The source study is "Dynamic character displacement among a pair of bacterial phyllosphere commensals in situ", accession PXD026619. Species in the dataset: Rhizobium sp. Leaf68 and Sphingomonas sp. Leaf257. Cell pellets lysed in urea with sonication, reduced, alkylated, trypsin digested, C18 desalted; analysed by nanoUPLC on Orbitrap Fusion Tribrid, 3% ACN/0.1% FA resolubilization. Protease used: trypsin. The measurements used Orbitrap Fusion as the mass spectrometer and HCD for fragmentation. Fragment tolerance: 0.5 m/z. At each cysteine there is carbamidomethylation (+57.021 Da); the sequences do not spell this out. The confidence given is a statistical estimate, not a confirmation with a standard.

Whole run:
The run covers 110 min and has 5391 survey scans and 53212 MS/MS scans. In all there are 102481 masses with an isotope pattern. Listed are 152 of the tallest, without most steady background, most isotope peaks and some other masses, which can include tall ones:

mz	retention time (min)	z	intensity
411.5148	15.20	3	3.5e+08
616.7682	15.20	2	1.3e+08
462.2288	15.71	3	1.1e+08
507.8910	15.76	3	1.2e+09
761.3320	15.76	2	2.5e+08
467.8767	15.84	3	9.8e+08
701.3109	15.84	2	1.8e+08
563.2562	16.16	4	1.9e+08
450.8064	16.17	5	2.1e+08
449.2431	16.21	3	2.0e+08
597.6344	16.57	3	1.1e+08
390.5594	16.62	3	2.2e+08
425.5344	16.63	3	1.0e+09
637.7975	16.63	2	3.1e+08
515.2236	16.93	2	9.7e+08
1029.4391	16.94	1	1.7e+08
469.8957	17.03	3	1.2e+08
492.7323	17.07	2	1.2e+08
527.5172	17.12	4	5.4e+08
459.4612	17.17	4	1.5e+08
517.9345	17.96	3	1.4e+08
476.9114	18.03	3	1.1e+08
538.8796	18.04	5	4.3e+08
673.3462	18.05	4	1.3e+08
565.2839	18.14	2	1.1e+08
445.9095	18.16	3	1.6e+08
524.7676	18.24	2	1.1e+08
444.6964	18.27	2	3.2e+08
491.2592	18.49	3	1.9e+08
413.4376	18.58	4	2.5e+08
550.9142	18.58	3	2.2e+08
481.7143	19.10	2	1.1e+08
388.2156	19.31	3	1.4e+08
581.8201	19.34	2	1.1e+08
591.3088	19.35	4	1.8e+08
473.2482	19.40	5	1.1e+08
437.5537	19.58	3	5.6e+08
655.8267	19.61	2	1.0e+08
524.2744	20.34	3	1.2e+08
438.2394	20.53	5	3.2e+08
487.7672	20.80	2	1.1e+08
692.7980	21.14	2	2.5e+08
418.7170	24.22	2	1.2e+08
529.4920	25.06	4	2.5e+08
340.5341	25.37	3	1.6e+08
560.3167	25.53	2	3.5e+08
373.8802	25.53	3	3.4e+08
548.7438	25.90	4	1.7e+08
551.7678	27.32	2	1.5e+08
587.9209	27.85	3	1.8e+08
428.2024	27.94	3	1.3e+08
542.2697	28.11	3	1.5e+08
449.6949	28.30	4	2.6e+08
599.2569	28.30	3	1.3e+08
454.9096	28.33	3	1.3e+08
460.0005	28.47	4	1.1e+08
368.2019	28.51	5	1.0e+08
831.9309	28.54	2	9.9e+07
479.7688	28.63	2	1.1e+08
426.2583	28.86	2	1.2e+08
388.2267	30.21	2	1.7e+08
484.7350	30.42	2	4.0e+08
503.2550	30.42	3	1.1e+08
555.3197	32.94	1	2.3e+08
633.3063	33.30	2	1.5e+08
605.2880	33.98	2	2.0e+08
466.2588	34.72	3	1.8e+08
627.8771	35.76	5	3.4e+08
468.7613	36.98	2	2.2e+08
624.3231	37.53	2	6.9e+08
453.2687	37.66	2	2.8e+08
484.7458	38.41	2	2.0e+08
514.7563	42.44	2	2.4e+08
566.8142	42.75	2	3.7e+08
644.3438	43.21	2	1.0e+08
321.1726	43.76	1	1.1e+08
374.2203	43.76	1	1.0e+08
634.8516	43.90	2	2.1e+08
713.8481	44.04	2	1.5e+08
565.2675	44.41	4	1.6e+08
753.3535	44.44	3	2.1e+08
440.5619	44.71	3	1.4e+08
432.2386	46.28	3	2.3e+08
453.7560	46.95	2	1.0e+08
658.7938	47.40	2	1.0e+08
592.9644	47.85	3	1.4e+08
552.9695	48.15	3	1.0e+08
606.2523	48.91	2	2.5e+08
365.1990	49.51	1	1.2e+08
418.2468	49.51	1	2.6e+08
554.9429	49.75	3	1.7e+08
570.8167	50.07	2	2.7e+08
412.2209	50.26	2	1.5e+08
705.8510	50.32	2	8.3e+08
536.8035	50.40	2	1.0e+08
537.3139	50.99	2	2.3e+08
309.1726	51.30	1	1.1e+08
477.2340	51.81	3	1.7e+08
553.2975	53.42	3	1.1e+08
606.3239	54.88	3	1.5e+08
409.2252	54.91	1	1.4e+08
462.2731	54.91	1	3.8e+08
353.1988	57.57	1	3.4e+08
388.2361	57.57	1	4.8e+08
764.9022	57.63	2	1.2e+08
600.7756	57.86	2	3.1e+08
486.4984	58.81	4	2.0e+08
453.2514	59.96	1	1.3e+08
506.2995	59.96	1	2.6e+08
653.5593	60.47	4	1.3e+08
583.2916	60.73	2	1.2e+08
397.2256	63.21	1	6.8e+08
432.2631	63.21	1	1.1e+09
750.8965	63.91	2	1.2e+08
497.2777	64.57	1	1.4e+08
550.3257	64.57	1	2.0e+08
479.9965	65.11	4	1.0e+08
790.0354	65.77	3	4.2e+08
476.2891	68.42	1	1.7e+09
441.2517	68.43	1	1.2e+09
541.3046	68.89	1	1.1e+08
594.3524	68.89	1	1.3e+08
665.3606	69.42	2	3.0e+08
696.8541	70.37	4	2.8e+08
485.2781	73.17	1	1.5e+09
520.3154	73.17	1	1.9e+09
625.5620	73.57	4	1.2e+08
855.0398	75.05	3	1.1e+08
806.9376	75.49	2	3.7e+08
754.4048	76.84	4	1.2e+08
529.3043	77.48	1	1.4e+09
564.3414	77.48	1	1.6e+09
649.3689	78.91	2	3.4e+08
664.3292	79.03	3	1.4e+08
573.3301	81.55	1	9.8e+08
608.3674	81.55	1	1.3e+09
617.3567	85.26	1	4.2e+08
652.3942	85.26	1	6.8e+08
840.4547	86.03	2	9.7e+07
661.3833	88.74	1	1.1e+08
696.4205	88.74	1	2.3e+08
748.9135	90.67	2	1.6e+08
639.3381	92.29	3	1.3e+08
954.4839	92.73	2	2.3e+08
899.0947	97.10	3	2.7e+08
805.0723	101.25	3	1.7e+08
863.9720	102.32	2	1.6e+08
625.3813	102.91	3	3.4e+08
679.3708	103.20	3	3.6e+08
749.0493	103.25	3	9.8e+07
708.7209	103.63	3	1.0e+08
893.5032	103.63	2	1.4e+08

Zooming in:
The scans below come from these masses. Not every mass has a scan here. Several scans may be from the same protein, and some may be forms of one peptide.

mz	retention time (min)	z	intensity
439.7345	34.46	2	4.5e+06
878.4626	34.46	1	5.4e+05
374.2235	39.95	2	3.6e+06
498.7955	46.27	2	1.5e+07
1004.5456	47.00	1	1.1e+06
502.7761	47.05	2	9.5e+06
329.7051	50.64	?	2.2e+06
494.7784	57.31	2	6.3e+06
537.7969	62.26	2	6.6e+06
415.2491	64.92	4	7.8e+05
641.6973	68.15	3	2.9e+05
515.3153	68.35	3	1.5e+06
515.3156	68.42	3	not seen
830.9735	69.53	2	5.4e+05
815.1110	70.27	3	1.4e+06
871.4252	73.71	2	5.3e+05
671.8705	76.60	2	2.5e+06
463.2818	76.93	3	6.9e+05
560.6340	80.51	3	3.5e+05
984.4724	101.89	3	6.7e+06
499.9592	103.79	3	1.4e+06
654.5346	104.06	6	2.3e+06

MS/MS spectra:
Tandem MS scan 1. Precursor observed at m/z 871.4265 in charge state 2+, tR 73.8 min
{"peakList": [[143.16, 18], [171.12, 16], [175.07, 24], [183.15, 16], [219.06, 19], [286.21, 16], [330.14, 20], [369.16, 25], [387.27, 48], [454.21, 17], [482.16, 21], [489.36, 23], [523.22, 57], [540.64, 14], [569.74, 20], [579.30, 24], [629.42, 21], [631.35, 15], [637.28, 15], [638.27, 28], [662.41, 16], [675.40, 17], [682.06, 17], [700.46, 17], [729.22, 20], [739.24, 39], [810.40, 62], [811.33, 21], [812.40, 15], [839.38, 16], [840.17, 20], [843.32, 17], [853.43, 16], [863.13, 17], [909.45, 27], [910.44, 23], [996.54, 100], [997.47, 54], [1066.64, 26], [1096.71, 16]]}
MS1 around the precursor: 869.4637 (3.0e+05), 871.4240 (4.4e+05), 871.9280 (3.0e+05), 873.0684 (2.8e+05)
Candidates, best first:
  GLDTLM(ox)VSVATDSFNR [high]
Matched peaks: y9 = 996.54, y7 = 810.40, y4 = 523.22, y9 M+1 = 997.47, b4 = 387.27, y6 = 739.24, y5 = 638.27, y8 = 909.45, b4-H2O = 369.16, y1 = 175.07, y7 M+1 = 811.33, b6-H2O = 629.42, b5-H2O = 482.16, a2 = 143.16, b3 = 286.21, b2 = 171.12

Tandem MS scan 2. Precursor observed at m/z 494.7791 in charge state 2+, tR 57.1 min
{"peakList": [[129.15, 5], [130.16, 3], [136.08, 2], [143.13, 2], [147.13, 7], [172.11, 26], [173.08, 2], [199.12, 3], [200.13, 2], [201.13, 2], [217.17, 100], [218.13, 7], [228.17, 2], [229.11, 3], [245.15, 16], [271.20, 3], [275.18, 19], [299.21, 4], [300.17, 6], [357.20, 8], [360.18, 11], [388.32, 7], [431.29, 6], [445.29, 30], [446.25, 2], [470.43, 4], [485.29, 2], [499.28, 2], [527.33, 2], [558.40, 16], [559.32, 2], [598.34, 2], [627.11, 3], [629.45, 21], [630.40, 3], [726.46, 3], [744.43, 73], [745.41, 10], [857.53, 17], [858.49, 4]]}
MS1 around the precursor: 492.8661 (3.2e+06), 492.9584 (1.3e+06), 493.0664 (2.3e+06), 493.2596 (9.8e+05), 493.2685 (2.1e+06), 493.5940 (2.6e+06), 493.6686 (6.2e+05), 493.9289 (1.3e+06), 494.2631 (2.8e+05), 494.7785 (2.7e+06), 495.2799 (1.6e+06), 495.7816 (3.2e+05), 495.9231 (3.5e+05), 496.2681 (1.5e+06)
Candidates, best first:
  MLDAIGIGAK [high]
Matched peaks: a2 = 217.17, y8 = 744.43, y5 = 445.29, y7 = 629.45, y3 = 275.18, y9 = 857.53, y6 = 558.40, b2 = 245.15, b3 = 360.18, y8 M+1 = 745.41, y2 = 218.13, y4 = 388.32, y1 = 147.13, b4 = 431.29, y1-H2O = 129.15, y9 M+1 = 858.49, y8-H2O = 726.46, y7 M+1 = 630.40, y2-NH3 = 201.13, b2-NH3 = 228.17, y5 M+1 = 446.25, y6 M+1 = 559.32

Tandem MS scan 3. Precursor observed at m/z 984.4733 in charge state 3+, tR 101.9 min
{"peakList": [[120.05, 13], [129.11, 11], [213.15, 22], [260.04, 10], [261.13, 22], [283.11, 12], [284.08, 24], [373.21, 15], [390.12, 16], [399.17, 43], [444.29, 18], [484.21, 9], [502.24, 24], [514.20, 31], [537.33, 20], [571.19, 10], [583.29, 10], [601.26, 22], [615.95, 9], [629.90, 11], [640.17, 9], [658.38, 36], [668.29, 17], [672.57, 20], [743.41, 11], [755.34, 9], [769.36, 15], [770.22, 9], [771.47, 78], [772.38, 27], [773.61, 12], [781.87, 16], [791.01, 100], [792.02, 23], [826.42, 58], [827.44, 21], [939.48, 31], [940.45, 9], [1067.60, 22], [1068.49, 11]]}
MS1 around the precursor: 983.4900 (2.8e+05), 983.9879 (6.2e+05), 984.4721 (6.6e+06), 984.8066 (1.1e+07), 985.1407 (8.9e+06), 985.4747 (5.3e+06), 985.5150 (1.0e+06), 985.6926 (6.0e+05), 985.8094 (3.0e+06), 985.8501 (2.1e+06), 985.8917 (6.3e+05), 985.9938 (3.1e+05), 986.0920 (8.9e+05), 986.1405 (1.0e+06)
Candidates, best first:
  VSDGLEPGKLDFIPDADDGALGTMFENK [high]
Matched peaks: y15(2+) = 791.01, y7 = 826.42, y8 = 939.48, b3-H2O = 284.08, b6 = 601.26, y2 = 261.13, y10 = 1067.60, y7 M+1 = 827.44, y4 = 537.33, a5 = 444.29, y5 = 668.29, y15-H2O(2+) = 781.87, y3 = 390.12, y6 = 769.36, y3-NH3 = 373.21, immonium F = 120.05, b12(2+) = 629.90, y1-H2O = 129.11, y10 M+1 = 1068.49, b6-H2O = 583.29, y6 M+1 = 770.22, y8 M+1 = 940.45, b8 = 755.34

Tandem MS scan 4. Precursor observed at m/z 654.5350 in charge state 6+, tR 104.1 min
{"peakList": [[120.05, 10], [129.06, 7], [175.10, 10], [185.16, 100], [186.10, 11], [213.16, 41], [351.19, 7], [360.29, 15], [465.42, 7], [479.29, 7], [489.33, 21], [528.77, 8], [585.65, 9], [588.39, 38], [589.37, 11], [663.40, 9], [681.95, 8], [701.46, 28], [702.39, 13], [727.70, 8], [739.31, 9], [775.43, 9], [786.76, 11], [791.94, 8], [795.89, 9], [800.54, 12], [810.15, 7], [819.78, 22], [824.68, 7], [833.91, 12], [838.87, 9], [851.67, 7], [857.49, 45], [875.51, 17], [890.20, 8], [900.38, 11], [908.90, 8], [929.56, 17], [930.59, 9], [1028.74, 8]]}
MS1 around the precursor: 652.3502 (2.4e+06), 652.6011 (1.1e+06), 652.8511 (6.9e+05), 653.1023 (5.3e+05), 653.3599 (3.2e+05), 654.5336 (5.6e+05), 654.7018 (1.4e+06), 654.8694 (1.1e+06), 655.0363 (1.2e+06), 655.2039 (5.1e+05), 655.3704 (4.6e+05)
Candidates, best first:
  LVLVGDSAHGIHPIAGQGVNLGYRDVAALVEVLVEGKR [fairly high]
Matched peaks: a2 = 185.16, b2 = 213.16, y5 = 588.39, y6 = 701.46, y4 = 489.33, y8 = 929.56, y3 = 360.29, y6 M+1 = 702.39, y7 = 800.54, y5 M+1 = 589.37, y1 = 175.10, y24(3+) = 838.87, y8 M+1 = 930.59, y22(3+) = 795.89, y9 = 1028.74, y6(2+) = 351.19

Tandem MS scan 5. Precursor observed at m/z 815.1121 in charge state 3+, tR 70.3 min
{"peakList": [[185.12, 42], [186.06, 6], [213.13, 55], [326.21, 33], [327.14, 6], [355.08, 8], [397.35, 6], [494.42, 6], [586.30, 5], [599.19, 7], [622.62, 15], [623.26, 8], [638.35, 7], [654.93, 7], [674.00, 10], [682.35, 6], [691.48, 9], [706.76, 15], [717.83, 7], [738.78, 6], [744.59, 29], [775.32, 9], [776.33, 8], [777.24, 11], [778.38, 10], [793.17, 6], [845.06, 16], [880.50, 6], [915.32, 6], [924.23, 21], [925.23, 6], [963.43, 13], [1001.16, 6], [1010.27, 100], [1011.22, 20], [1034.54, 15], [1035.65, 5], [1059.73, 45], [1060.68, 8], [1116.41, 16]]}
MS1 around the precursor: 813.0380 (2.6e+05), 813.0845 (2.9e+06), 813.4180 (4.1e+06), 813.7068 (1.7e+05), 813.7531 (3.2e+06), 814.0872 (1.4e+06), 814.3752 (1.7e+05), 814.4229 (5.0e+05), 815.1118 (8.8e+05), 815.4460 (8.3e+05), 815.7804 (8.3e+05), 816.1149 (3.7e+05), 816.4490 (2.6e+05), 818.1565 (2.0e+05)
Candidates, best first:
  LVLVGDSAHGIHPIAGQGVNLGYR [high]
Matched peaks: y20(2+) = 1010.27, b2 = 213.13, y21(2+) = 1059.73, a2 = 185.12, b3 = 326.21, y22(3+) = 744.59, y18(2+) = 924.23, y22(2+) = 1116.41, y16(2+) = 845.06, y21(3+) = 706.76, y12(2+) = 622.62, y10 = 1034.54, y9 = 963.43, y7 = 778.38, y20(3+) = 674.00, y13(2+) = 691.48, y19(3+) = 654.93, y20-H2O(2+) = 1001.16, y17(2+) = 880.50, a4 = 397.35, y13-H2O(2+) = 682.35, y10 M+1 = 1035.65

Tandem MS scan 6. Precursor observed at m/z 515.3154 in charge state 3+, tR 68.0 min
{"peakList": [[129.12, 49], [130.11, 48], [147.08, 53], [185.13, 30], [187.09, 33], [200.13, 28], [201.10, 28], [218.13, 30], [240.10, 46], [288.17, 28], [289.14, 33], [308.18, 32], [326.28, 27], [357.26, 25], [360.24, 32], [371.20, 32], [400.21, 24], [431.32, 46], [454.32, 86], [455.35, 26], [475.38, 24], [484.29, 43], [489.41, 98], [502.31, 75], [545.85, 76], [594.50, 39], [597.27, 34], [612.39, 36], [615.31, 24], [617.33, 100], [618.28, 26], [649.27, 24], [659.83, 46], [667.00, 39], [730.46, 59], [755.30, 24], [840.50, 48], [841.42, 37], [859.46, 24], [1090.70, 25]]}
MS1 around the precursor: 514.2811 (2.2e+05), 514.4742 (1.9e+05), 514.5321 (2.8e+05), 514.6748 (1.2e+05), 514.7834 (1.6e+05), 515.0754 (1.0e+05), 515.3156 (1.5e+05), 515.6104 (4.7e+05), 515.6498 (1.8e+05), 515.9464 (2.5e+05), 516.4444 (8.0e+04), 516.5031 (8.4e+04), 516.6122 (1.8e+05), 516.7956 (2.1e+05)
Candidates, best first:
  RLGITAIDHIPPLK [high]
Matched peaks: b9(2+) = 489.41, y4 = 454.32, b10(2+) = 545.85, y9(2+) = 502.31, y1 = 147.08, a1 or y1-H2O = 129.12, b8 = 840.50, b11(2+) = 594.50, b6 = 612.39, y4 M+1 = 455.35, b10 = 1090.70, y3 = 357.26

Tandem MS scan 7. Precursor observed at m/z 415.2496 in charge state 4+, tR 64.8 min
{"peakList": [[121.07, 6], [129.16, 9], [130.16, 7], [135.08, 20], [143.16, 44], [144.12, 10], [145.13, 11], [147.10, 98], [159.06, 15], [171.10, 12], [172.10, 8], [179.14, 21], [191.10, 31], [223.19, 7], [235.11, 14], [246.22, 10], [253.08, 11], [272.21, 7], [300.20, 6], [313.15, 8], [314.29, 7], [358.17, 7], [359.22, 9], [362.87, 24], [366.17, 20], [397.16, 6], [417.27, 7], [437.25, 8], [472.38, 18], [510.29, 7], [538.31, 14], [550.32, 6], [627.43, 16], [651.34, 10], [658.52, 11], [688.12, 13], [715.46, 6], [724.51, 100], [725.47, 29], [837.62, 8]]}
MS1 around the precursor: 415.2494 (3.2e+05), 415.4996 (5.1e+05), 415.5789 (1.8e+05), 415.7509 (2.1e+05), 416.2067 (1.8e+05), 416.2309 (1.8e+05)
Candidates, best first:
  LGITAIDHIPPLKNR [high]
Matched peaks: y6 = 724.51, a2 = 143.16, y6 M+1 = 725.47, y6(2+) = 362.87, y5 = 627.43, y12(2+) = 688.12, b2 = 171.10, y2(2+) = 145.13, y7 = 837.62, y2-NH3 = 272.21, y3 = 417.27

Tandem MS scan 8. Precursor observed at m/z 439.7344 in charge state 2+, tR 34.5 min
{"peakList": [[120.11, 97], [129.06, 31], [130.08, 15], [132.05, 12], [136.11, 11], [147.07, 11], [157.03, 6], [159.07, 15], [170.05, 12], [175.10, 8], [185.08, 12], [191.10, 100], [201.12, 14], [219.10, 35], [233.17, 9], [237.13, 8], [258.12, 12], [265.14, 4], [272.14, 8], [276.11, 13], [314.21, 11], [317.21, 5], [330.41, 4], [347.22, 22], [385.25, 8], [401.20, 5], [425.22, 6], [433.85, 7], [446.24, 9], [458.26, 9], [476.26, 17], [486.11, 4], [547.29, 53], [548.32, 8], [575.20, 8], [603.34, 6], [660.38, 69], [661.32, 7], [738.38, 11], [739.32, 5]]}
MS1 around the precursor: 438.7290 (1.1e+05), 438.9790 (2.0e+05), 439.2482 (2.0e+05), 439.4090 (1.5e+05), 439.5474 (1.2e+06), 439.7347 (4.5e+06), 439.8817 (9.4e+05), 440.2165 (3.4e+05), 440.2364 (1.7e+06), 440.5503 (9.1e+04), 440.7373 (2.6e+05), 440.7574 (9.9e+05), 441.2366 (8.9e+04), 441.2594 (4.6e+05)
Candidates, best first:
  AFLAEAEK [high]
Matched peaks: a2 = 191.10, immonium F = 120.11, y6 = 660.38, y5 = 547.29, b2 = 219.10, y1-H2O = 129.06, y3 = 347.22, y4 = 476.26, b2-H2O = 201.12, y2 = 276.11, y2-H2O = 258.12, b3-H2O = 314.21, y1 = 147.07, y4-H2O = 458.26, b4-H2O = 385.25, y5 M+1 = 548.32, y6 M+1 = 661.32, b6 = 603.34, y5-H2O(2+) = 265.14

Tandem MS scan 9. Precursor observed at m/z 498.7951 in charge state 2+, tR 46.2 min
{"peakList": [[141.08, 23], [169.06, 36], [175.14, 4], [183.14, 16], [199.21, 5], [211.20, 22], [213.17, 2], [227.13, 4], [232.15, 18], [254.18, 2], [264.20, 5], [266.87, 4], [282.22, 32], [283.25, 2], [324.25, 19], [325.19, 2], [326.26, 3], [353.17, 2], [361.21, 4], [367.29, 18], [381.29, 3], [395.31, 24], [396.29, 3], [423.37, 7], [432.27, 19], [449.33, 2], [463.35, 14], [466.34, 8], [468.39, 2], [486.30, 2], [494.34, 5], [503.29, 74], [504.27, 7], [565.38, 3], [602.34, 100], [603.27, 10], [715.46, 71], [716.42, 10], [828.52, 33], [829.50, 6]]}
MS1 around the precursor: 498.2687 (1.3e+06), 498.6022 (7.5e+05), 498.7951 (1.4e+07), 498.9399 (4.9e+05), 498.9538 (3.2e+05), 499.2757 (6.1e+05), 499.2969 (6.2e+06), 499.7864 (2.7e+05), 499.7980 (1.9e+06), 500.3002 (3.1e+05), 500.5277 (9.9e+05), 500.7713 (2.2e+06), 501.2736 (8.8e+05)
Candidates, best first:
  APLLVAAEGR [high]
Matched peaks: y6 = 602.34, y5 = 503.29, y7 = 715.46, b2 = 169.06, y8 = 828.52, b3 = 282.22, b4 = 395.31, a2 = 141.08, y4 = 432.27, y2 = 232.15, a4 = 367.29, y9(2+) = 463.35, y6 M+1 = 603.27, y7 M+1 = 716.42, a5 = 466.34, y5 M+1 = 504.27, y8 M+1 = 829.50, b5 = 494.34, b3-H2O = 264.20, y3 = 361.21, y1 = 175.14, b6 = 565.38, b4 M+1 = 396.29, y5-NH3 = 486.30, a3 = 254.18

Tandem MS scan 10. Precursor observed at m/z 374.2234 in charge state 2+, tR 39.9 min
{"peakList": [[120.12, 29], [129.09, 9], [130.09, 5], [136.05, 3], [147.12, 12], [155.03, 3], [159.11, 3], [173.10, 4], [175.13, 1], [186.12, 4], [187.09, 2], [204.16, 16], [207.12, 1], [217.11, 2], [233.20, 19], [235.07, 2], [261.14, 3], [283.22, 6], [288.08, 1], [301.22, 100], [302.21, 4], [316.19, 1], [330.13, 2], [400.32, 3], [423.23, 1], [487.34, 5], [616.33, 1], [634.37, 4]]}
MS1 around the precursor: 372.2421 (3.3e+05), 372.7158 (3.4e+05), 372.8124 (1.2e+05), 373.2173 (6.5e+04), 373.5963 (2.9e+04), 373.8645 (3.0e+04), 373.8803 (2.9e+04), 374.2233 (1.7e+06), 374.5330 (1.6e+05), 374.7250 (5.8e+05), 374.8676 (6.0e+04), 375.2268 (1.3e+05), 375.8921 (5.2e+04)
Candidates, best first:
  IFSVPGK [high]
Matched peaks: y3 = 301.22, immonium F = 120.12, a2 = 233.20, y2 = 204.16, y1 = 147.12, y1-H2O = 129.09, y3-H2O = 283.22, y5 = 487.34, y6 = 634.37, y2-H2O = 186.12, y4 = 400.32, b2 = 261.14, b3-H2O = 330.13, y6-H2O = 616.33

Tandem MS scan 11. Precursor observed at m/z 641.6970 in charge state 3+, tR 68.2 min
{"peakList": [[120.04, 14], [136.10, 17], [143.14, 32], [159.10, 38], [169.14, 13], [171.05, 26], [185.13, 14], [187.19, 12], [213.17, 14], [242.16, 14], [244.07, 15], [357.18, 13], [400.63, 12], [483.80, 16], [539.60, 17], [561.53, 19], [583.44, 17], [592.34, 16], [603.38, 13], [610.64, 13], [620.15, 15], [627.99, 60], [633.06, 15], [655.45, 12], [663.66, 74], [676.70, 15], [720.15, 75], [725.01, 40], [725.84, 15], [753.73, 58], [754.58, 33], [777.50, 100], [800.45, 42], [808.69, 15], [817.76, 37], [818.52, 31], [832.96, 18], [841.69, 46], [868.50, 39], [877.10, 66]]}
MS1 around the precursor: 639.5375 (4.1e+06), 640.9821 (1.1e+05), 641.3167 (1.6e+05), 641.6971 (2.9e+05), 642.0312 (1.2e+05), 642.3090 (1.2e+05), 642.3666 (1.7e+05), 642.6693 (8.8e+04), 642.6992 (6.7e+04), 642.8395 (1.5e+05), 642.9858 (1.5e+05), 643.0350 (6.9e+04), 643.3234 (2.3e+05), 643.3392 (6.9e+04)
Candidates, best first:
  GLAQDLAAQRVPVTSGLAR [high]
Matched peaks: y15(2+) = 777.50, y14(2+) = 720.15, y13(2+) = 663.66, y17(2+) = 877.10, y12(2+) = 627.99, y16(2+) = 841.69, y8 = 800.45, b9 = 868.50, a2 = 143.14, b2 = 171.05, y16(3+) = 561.53, y11-H2O(2+) = 583.44, y11(2+) = 592.34, b3 = 242.16, b12(2+) = 610.64, y8(2+) = 400.63

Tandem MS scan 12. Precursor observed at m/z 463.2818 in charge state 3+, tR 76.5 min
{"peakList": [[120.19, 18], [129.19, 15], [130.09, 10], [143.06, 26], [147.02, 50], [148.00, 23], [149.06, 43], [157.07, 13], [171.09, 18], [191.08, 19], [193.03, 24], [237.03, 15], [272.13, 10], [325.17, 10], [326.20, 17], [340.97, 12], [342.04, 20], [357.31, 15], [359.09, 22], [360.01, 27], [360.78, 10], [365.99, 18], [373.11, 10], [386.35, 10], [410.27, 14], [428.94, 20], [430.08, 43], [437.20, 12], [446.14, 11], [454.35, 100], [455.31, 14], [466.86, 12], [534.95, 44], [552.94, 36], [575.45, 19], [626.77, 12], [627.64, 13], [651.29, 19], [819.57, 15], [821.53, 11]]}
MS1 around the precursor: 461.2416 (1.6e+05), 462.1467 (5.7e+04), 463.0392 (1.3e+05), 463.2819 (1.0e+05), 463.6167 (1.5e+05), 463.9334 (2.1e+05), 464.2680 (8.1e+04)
Against scan 6, this peptide measures about 156.10 Da lighter. Recurring here: scan 6's y1, y3 and y4.
Candidates, best first:
  LGITAIDHIPPLK [high]
Matched peaks: y4 = 454.35, y1 = 147.02, y10(2+) = 552.94, a2 = 143.06, b2 = 171.09, y1-H2O = 129.19, y3 = 357.31, y7 = 819.57, y7(2+) = 410.27, y4 M+1 = 455.31, y8(2+) = 466.86, b8 = 821.53

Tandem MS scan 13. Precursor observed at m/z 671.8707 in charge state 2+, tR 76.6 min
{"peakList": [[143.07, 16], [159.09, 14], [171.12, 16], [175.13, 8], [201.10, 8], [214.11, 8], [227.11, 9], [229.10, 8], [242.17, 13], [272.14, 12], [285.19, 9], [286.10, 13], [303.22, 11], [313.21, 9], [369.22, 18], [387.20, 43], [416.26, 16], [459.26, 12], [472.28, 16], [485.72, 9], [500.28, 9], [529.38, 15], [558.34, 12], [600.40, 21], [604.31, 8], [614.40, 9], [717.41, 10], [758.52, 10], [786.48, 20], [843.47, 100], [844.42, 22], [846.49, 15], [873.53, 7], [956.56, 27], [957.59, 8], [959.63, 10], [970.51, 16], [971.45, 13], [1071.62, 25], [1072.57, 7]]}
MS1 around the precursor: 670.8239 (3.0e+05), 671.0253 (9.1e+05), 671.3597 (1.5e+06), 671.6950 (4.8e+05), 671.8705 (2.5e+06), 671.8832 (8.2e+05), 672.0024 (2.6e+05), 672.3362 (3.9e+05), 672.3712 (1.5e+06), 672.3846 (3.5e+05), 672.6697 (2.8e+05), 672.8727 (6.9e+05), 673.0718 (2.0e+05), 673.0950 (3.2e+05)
Candidates, best first:
  TGLDLGDAALLQR [high]
Matched peaks: y8 = 843.47, b4 = 387.20, y9 = 956.56, y10 = 1071.62, y8 M+1 = 844.42, y5 = 600.40, y7 = 786.48, b4-H2O = 369.22, y3 = 416.26, a5 = 472.28, y4 = 529.38, b2 = 159.09, y2-NH3 = 286.10, b3 = 272.14, y2 = 303.22, y2-H2O = 285.19, b5 = 500.28, y9 M+1 = 957.59, y1 = 175.13, y10 M+1 = 1072.57

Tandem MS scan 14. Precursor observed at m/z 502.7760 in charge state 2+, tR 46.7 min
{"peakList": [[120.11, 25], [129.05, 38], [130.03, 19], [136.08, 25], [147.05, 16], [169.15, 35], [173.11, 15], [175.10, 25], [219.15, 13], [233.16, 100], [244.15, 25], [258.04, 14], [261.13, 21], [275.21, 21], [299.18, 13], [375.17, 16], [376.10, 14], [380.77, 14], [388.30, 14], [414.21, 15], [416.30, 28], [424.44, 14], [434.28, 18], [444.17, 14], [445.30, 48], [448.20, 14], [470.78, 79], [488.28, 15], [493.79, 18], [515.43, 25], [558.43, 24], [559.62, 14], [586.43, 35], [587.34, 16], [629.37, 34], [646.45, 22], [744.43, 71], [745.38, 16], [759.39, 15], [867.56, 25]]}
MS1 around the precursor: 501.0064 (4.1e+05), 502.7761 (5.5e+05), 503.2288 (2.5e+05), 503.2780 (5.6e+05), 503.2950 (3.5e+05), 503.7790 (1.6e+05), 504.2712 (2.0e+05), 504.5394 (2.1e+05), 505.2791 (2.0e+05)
Compared with scan 2, this peptide measures about 15.99 Da heavier. Shared peaks include scan 2's y1, y3, y4, y5, y6, y7 and y8. Moved by the same mass: scan 2's b2 to 261.13.
Candidates, best first:
  M(ox)LDAIGIGAK [high]
Matched peaks: a2 = 233.16, y8 = 744.43, y5 = 445.30, y1-H2O = 129.05, y7 = 629.37, a1 = 120.11, y6 = 558.43, b2 = 261.13, y3 = 275.21, precursor-H2O(2+) = 493.79, y1 = 147.05, y8 M+1 = 745.38, a8 = 759.39, y4 = 388.30

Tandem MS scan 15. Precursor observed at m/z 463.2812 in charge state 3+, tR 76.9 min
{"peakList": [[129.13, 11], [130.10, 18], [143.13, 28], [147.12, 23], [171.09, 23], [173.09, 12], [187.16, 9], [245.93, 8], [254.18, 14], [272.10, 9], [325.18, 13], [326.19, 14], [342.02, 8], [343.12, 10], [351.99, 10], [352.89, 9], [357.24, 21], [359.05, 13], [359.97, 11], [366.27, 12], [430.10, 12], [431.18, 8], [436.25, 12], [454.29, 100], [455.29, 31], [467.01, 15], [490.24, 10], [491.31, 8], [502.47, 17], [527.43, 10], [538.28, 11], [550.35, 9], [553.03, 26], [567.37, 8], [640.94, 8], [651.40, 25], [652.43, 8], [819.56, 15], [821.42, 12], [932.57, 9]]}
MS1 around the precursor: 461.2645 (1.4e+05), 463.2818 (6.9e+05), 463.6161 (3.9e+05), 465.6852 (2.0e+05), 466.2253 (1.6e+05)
The same precursor as scan 12 and at about the same time. Shared peaks include scan 12's b2, b8, y1, y3, y4, y7, y8(2+) and y10(2+).
Candidates, best first:
  LGITAIDHIPPLK [high]
Matched peaks: y4 = 454.29, y4 M+1 = 455.29, a2 = 143.13, y10(2+) = 553.03, b2 = 171.09, y1 = 147.12, y3 = 357.24, y1-NH3 = 130.10, y9(2+) = 502.47, y8(2+) = 467.01, y7 = 819.56, b8 = 821.42, y4-H2O = 436.25, y1-H2O = 129.13, y8 = 932.57, y5-NH3 = 550.35, y5 = 567.37

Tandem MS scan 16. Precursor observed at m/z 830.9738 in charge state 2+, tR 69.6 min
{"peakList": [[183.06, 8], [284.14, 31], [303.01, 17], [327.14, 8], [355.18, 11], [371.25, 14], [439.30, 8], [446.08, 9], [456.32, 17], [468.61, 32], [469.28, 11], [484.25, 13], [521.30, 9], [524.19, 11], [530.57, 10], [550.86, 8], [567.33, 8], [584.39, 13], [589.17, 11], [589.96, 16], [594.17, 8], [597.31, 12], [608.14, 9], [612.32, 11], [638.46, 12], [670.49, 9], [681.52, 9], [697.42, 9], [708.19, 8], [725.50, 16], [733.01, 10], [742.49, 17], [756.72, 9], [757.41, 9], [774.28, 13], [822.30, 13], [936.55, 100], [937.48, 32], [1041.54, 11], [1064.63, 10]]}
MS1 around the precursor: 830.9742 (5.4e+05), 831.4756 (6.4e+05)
Candidates, best first:
  GLLIAEQPPGTQPLAR [high]
Matched peaks: y9 = 936.55, y9 M+1 = 937.48, y9(2+) = 468.61, b3 = 284.14, y7 = 742.49, y4 = 456.32, b7 = 725.50, y5 = 584.39, b6 or y11(2+) = 597.31, y10 = 1064.63, a7 = 697.42, y4-NH3 = 439.30, y5-NH3 = 567.33

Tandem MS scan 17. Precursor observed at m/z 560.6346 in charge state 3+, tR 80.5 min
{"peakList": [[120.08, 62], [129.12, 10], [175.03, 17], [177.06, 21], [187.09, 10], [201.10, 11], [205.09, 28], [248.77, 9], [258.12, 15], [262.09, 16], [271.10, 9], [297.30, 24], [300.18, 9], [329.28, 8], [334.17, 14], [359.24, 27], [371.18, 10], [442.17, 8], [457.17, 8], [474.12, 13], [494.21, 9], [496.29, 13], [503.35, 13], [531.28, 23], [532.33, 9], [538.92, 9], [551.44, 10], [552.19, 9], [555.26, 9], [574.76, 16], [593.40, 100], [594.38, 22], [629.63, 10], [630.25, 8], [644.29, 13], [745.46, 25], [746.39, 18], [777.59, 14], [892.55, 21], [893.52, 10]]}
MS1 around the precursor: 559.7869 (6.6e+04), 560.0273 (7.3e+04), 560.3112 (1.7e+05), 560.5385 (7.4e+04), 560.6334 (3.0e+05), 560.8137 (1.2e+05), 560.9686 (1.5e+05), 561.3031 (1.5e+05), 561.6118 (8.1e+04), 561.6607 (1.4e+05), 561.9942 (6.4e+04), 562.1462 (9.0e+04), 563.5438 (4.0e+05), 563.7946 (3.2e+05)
Candidates, best first:
  FGEAQAALDALPHLAR [high]
Matched peaks: y5 = 593.40, immonium F = 120.08, b2 = 205.09, y3 = 359.24, y5(2+) = 297.30, y5 M+1 = 594.38, y8 = 892.55, a2 = 177.06, y1 = 175.03, b3 = 334.17, y7 = 777.59, y9(2+) = 503.35, y4 = 496.29, b2-H2O = 187.09, y8 M+1 = 893.52, y4(2+) = 248.77, y10(2+) = 538.92

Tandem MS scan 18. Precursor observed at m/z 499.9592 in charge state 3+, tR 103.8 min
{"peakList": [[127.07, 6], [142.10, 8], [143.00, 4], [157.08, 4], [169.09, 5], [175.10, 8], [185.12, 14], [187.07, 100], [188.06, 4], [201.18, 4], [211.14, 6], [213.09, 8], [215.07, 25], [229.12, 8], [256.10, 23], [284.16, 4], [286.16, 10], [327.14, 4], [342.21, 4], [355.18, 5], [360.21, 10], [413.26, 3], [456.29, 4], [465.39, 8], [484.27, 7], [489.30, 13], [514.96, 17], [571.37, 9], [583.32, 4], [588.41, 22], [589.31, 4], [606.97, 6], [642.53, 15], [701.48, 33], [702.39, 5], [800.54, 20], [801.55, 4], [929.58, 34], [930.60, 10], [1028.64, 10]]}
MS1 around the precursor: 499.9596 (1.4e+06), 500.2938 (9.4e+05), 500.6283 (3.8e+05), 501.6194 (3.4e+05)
Against scan 4, the neutral mass is about 2424.31 Da lighter. The peaks in common include scan 4's y1, y3, y4, y5, y6, y7, y8 and y9.
Candidates, best first:
  DVAALVEVLVEGKR [high]
Matched peaks: a2 = 187.07, y8 = 929.58, y6 = 701.48, b2 = 215.07, y5 = 588.41, y7 = 800.54, y9(2+) = 514.96, y12(2+) = 642.53, y4 = 489.30, y3 = 360.21, b3 = 286.16, y9 = 1028.64, y8 M+1 = 930.60, y10(2+) or y5-NH3 = 571.37, y1 = 175.10, y8(2+) = 465.39, y11(2+) = 606.97, y6 M+1 = 702.39, y1-H2O = 157.08, y7 M+1 = 801.55, y3-H2O = 342.21

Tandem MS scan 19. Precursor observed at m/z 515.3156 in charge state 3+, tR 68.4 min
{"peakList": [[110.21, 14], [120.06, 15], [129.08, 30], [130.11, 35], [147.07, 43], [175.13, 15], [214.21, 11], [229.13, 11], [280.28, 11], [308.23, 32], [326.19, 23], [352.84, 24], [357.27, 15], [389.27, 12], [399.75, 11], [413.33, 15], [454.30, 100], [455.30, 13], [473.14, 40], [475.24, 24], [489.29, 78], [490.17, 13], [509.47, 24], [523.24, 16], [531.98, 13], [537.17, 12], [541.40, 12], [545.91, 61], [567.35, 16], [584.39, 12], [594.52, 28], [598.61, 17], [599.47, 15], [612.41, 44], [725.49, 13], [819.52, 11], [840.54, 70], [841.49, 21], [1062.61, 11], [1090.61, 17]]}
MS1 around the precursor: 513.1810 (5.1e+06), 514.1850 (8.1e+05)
The same precursor as scan 6 and at about the same time. Recurring here: that scan's b8, b9(2+), b10, b10(2+), b11(2+), y1, y3 and y4.
Candidates, best first:
  RLGITAIDHIPPLK [high]
Matched peaks: y4 = 454.30, b9(2+) = 489.29, b8 = 840.54, b10(2+) = 545.91, b6 = 612.41, y1 = 147.07, y1-NH3 = 130.11, a1 or y1-H2O = 129.08, b11(2+) = 594.52, y6(2+) = 352.84, precursor-H2O(3+) = 509.47, b8 M+1 = 841.49, b10 = 1090.61, y5 = 567.35, b5-H2O = 523.24, y3 = 357.27, immonium H = 110.21, b7 = 725.49, y4 M+1 = 455.30, a6 = 584.39, b5 = 541.40, y7 = 819.52

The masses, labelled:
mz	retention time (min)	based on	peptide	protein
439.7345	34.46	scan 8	AFLAEAEK	Ubiquinone biosynthesis protein UbiH (A0A147J7E3)
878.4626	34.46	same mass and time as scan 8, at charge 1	AFLAEAEK	Ubiquinone biosynthesis protein UbiH (A0A147J7E3)
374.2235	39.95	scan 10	IFSVPGK	Ubiquinone biosynthesis protein UbiH (A0A147J7E3)
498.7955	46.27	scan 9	APLLVAAEGR	Ubiquinone biosynthesis protein UbiH (A0A147J7E3)
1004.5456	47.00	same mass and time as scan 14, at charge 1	M(ox)LDAIGIGAK	Ubiquinone biosynthesis protein UbiH (A0A147J7E3)
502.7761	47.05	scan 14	M(ox)LDAIGIGAK	Ubiquinone biosynthesis protein UbiH (A0A147J7E3)
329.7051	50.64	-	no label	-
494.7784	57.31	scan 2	MLDAIGIGAK	Ubiquinone biosynthesis protein UbiH (A0A147J7E3)
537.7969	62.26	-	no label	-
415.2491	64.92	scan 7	LGITAIDHIPPLKNR	Ubiquinone biosynthesis protein UbiH (A0A147J7E3)
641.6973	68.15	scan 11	GLAQDLAAQRVPVTSGLAR	dprA
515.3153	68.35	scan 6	RLGITAIDHIPPLK	Ubiquinone biosynthesis protein UbiH (A0A147J7E3)
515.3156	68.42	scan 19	RLGITAIDHIPPLK	Ubiquinone biosynthesis protein UbiH (A0A147J7E3)
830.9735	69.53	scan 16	GLLIAEQPPGTQPLAR	dprA
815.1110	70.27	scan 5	LVLVGDSAHGIHPIAGQGVNLGYR	Ubiquinone biosynthesis protein UbiH (A0A147J7E3)
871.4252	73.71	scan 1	GLDTLM(ox)VSVATDSFNR	Ubiquinone biosynthesis protein UbiH (A0A147J7E3)
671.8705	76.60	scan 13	TGLDLGDAALLQR	Ubiquinone biosynthesis protein UbiH (A0A147J7E3)
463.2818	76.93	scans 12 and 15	LGITAIDHIPPLK	Ubiquinone biosynthesis protein UbiH (A0A147J7E3)
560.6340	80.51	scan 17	FGEAQAALDALPHLAR	dprA
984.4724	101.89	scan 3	VSDGLEPGKLDFIPDADDGALGTMFENK	Ubiquinone biosynthesis protein UbiH (A0A147J7E3)
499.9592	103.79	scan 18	DVAALVEVLVEGKR	Ubiquinone biosynthesis protein UbiH (A0A147J7E3)
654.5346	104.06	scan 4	LVLVGDSAHGIHPIAGQGVNLGYRDVAALVEVLVEGKR	Ubiquinone biosynthesis protein UbiH (A0A147J7E3)

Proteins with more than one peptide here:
- Scans 1, 2, 3, 4, 5, 6, 7, 8, 9, 10, 12, 13, 14, 15, 18 and 19: 13 peptides of Ubiquinone biosynthesis protein UbiH (NS258_11885, A0A147J7E3, Sphingomonas sanguinis). These scans cover residues 58-67, 80-107, 153-162, 243-250, 283-333, 339-361 and 368-383 of its 404 residues.
- Scans 11, 16 and 17: 3 peptides of DNA-processing protein DprA (dprA, A0ABU5LNU7, Sphingomonas sanguinis). These scans cover residues 29-44, 127-145 and 187-202 of its 359 residues.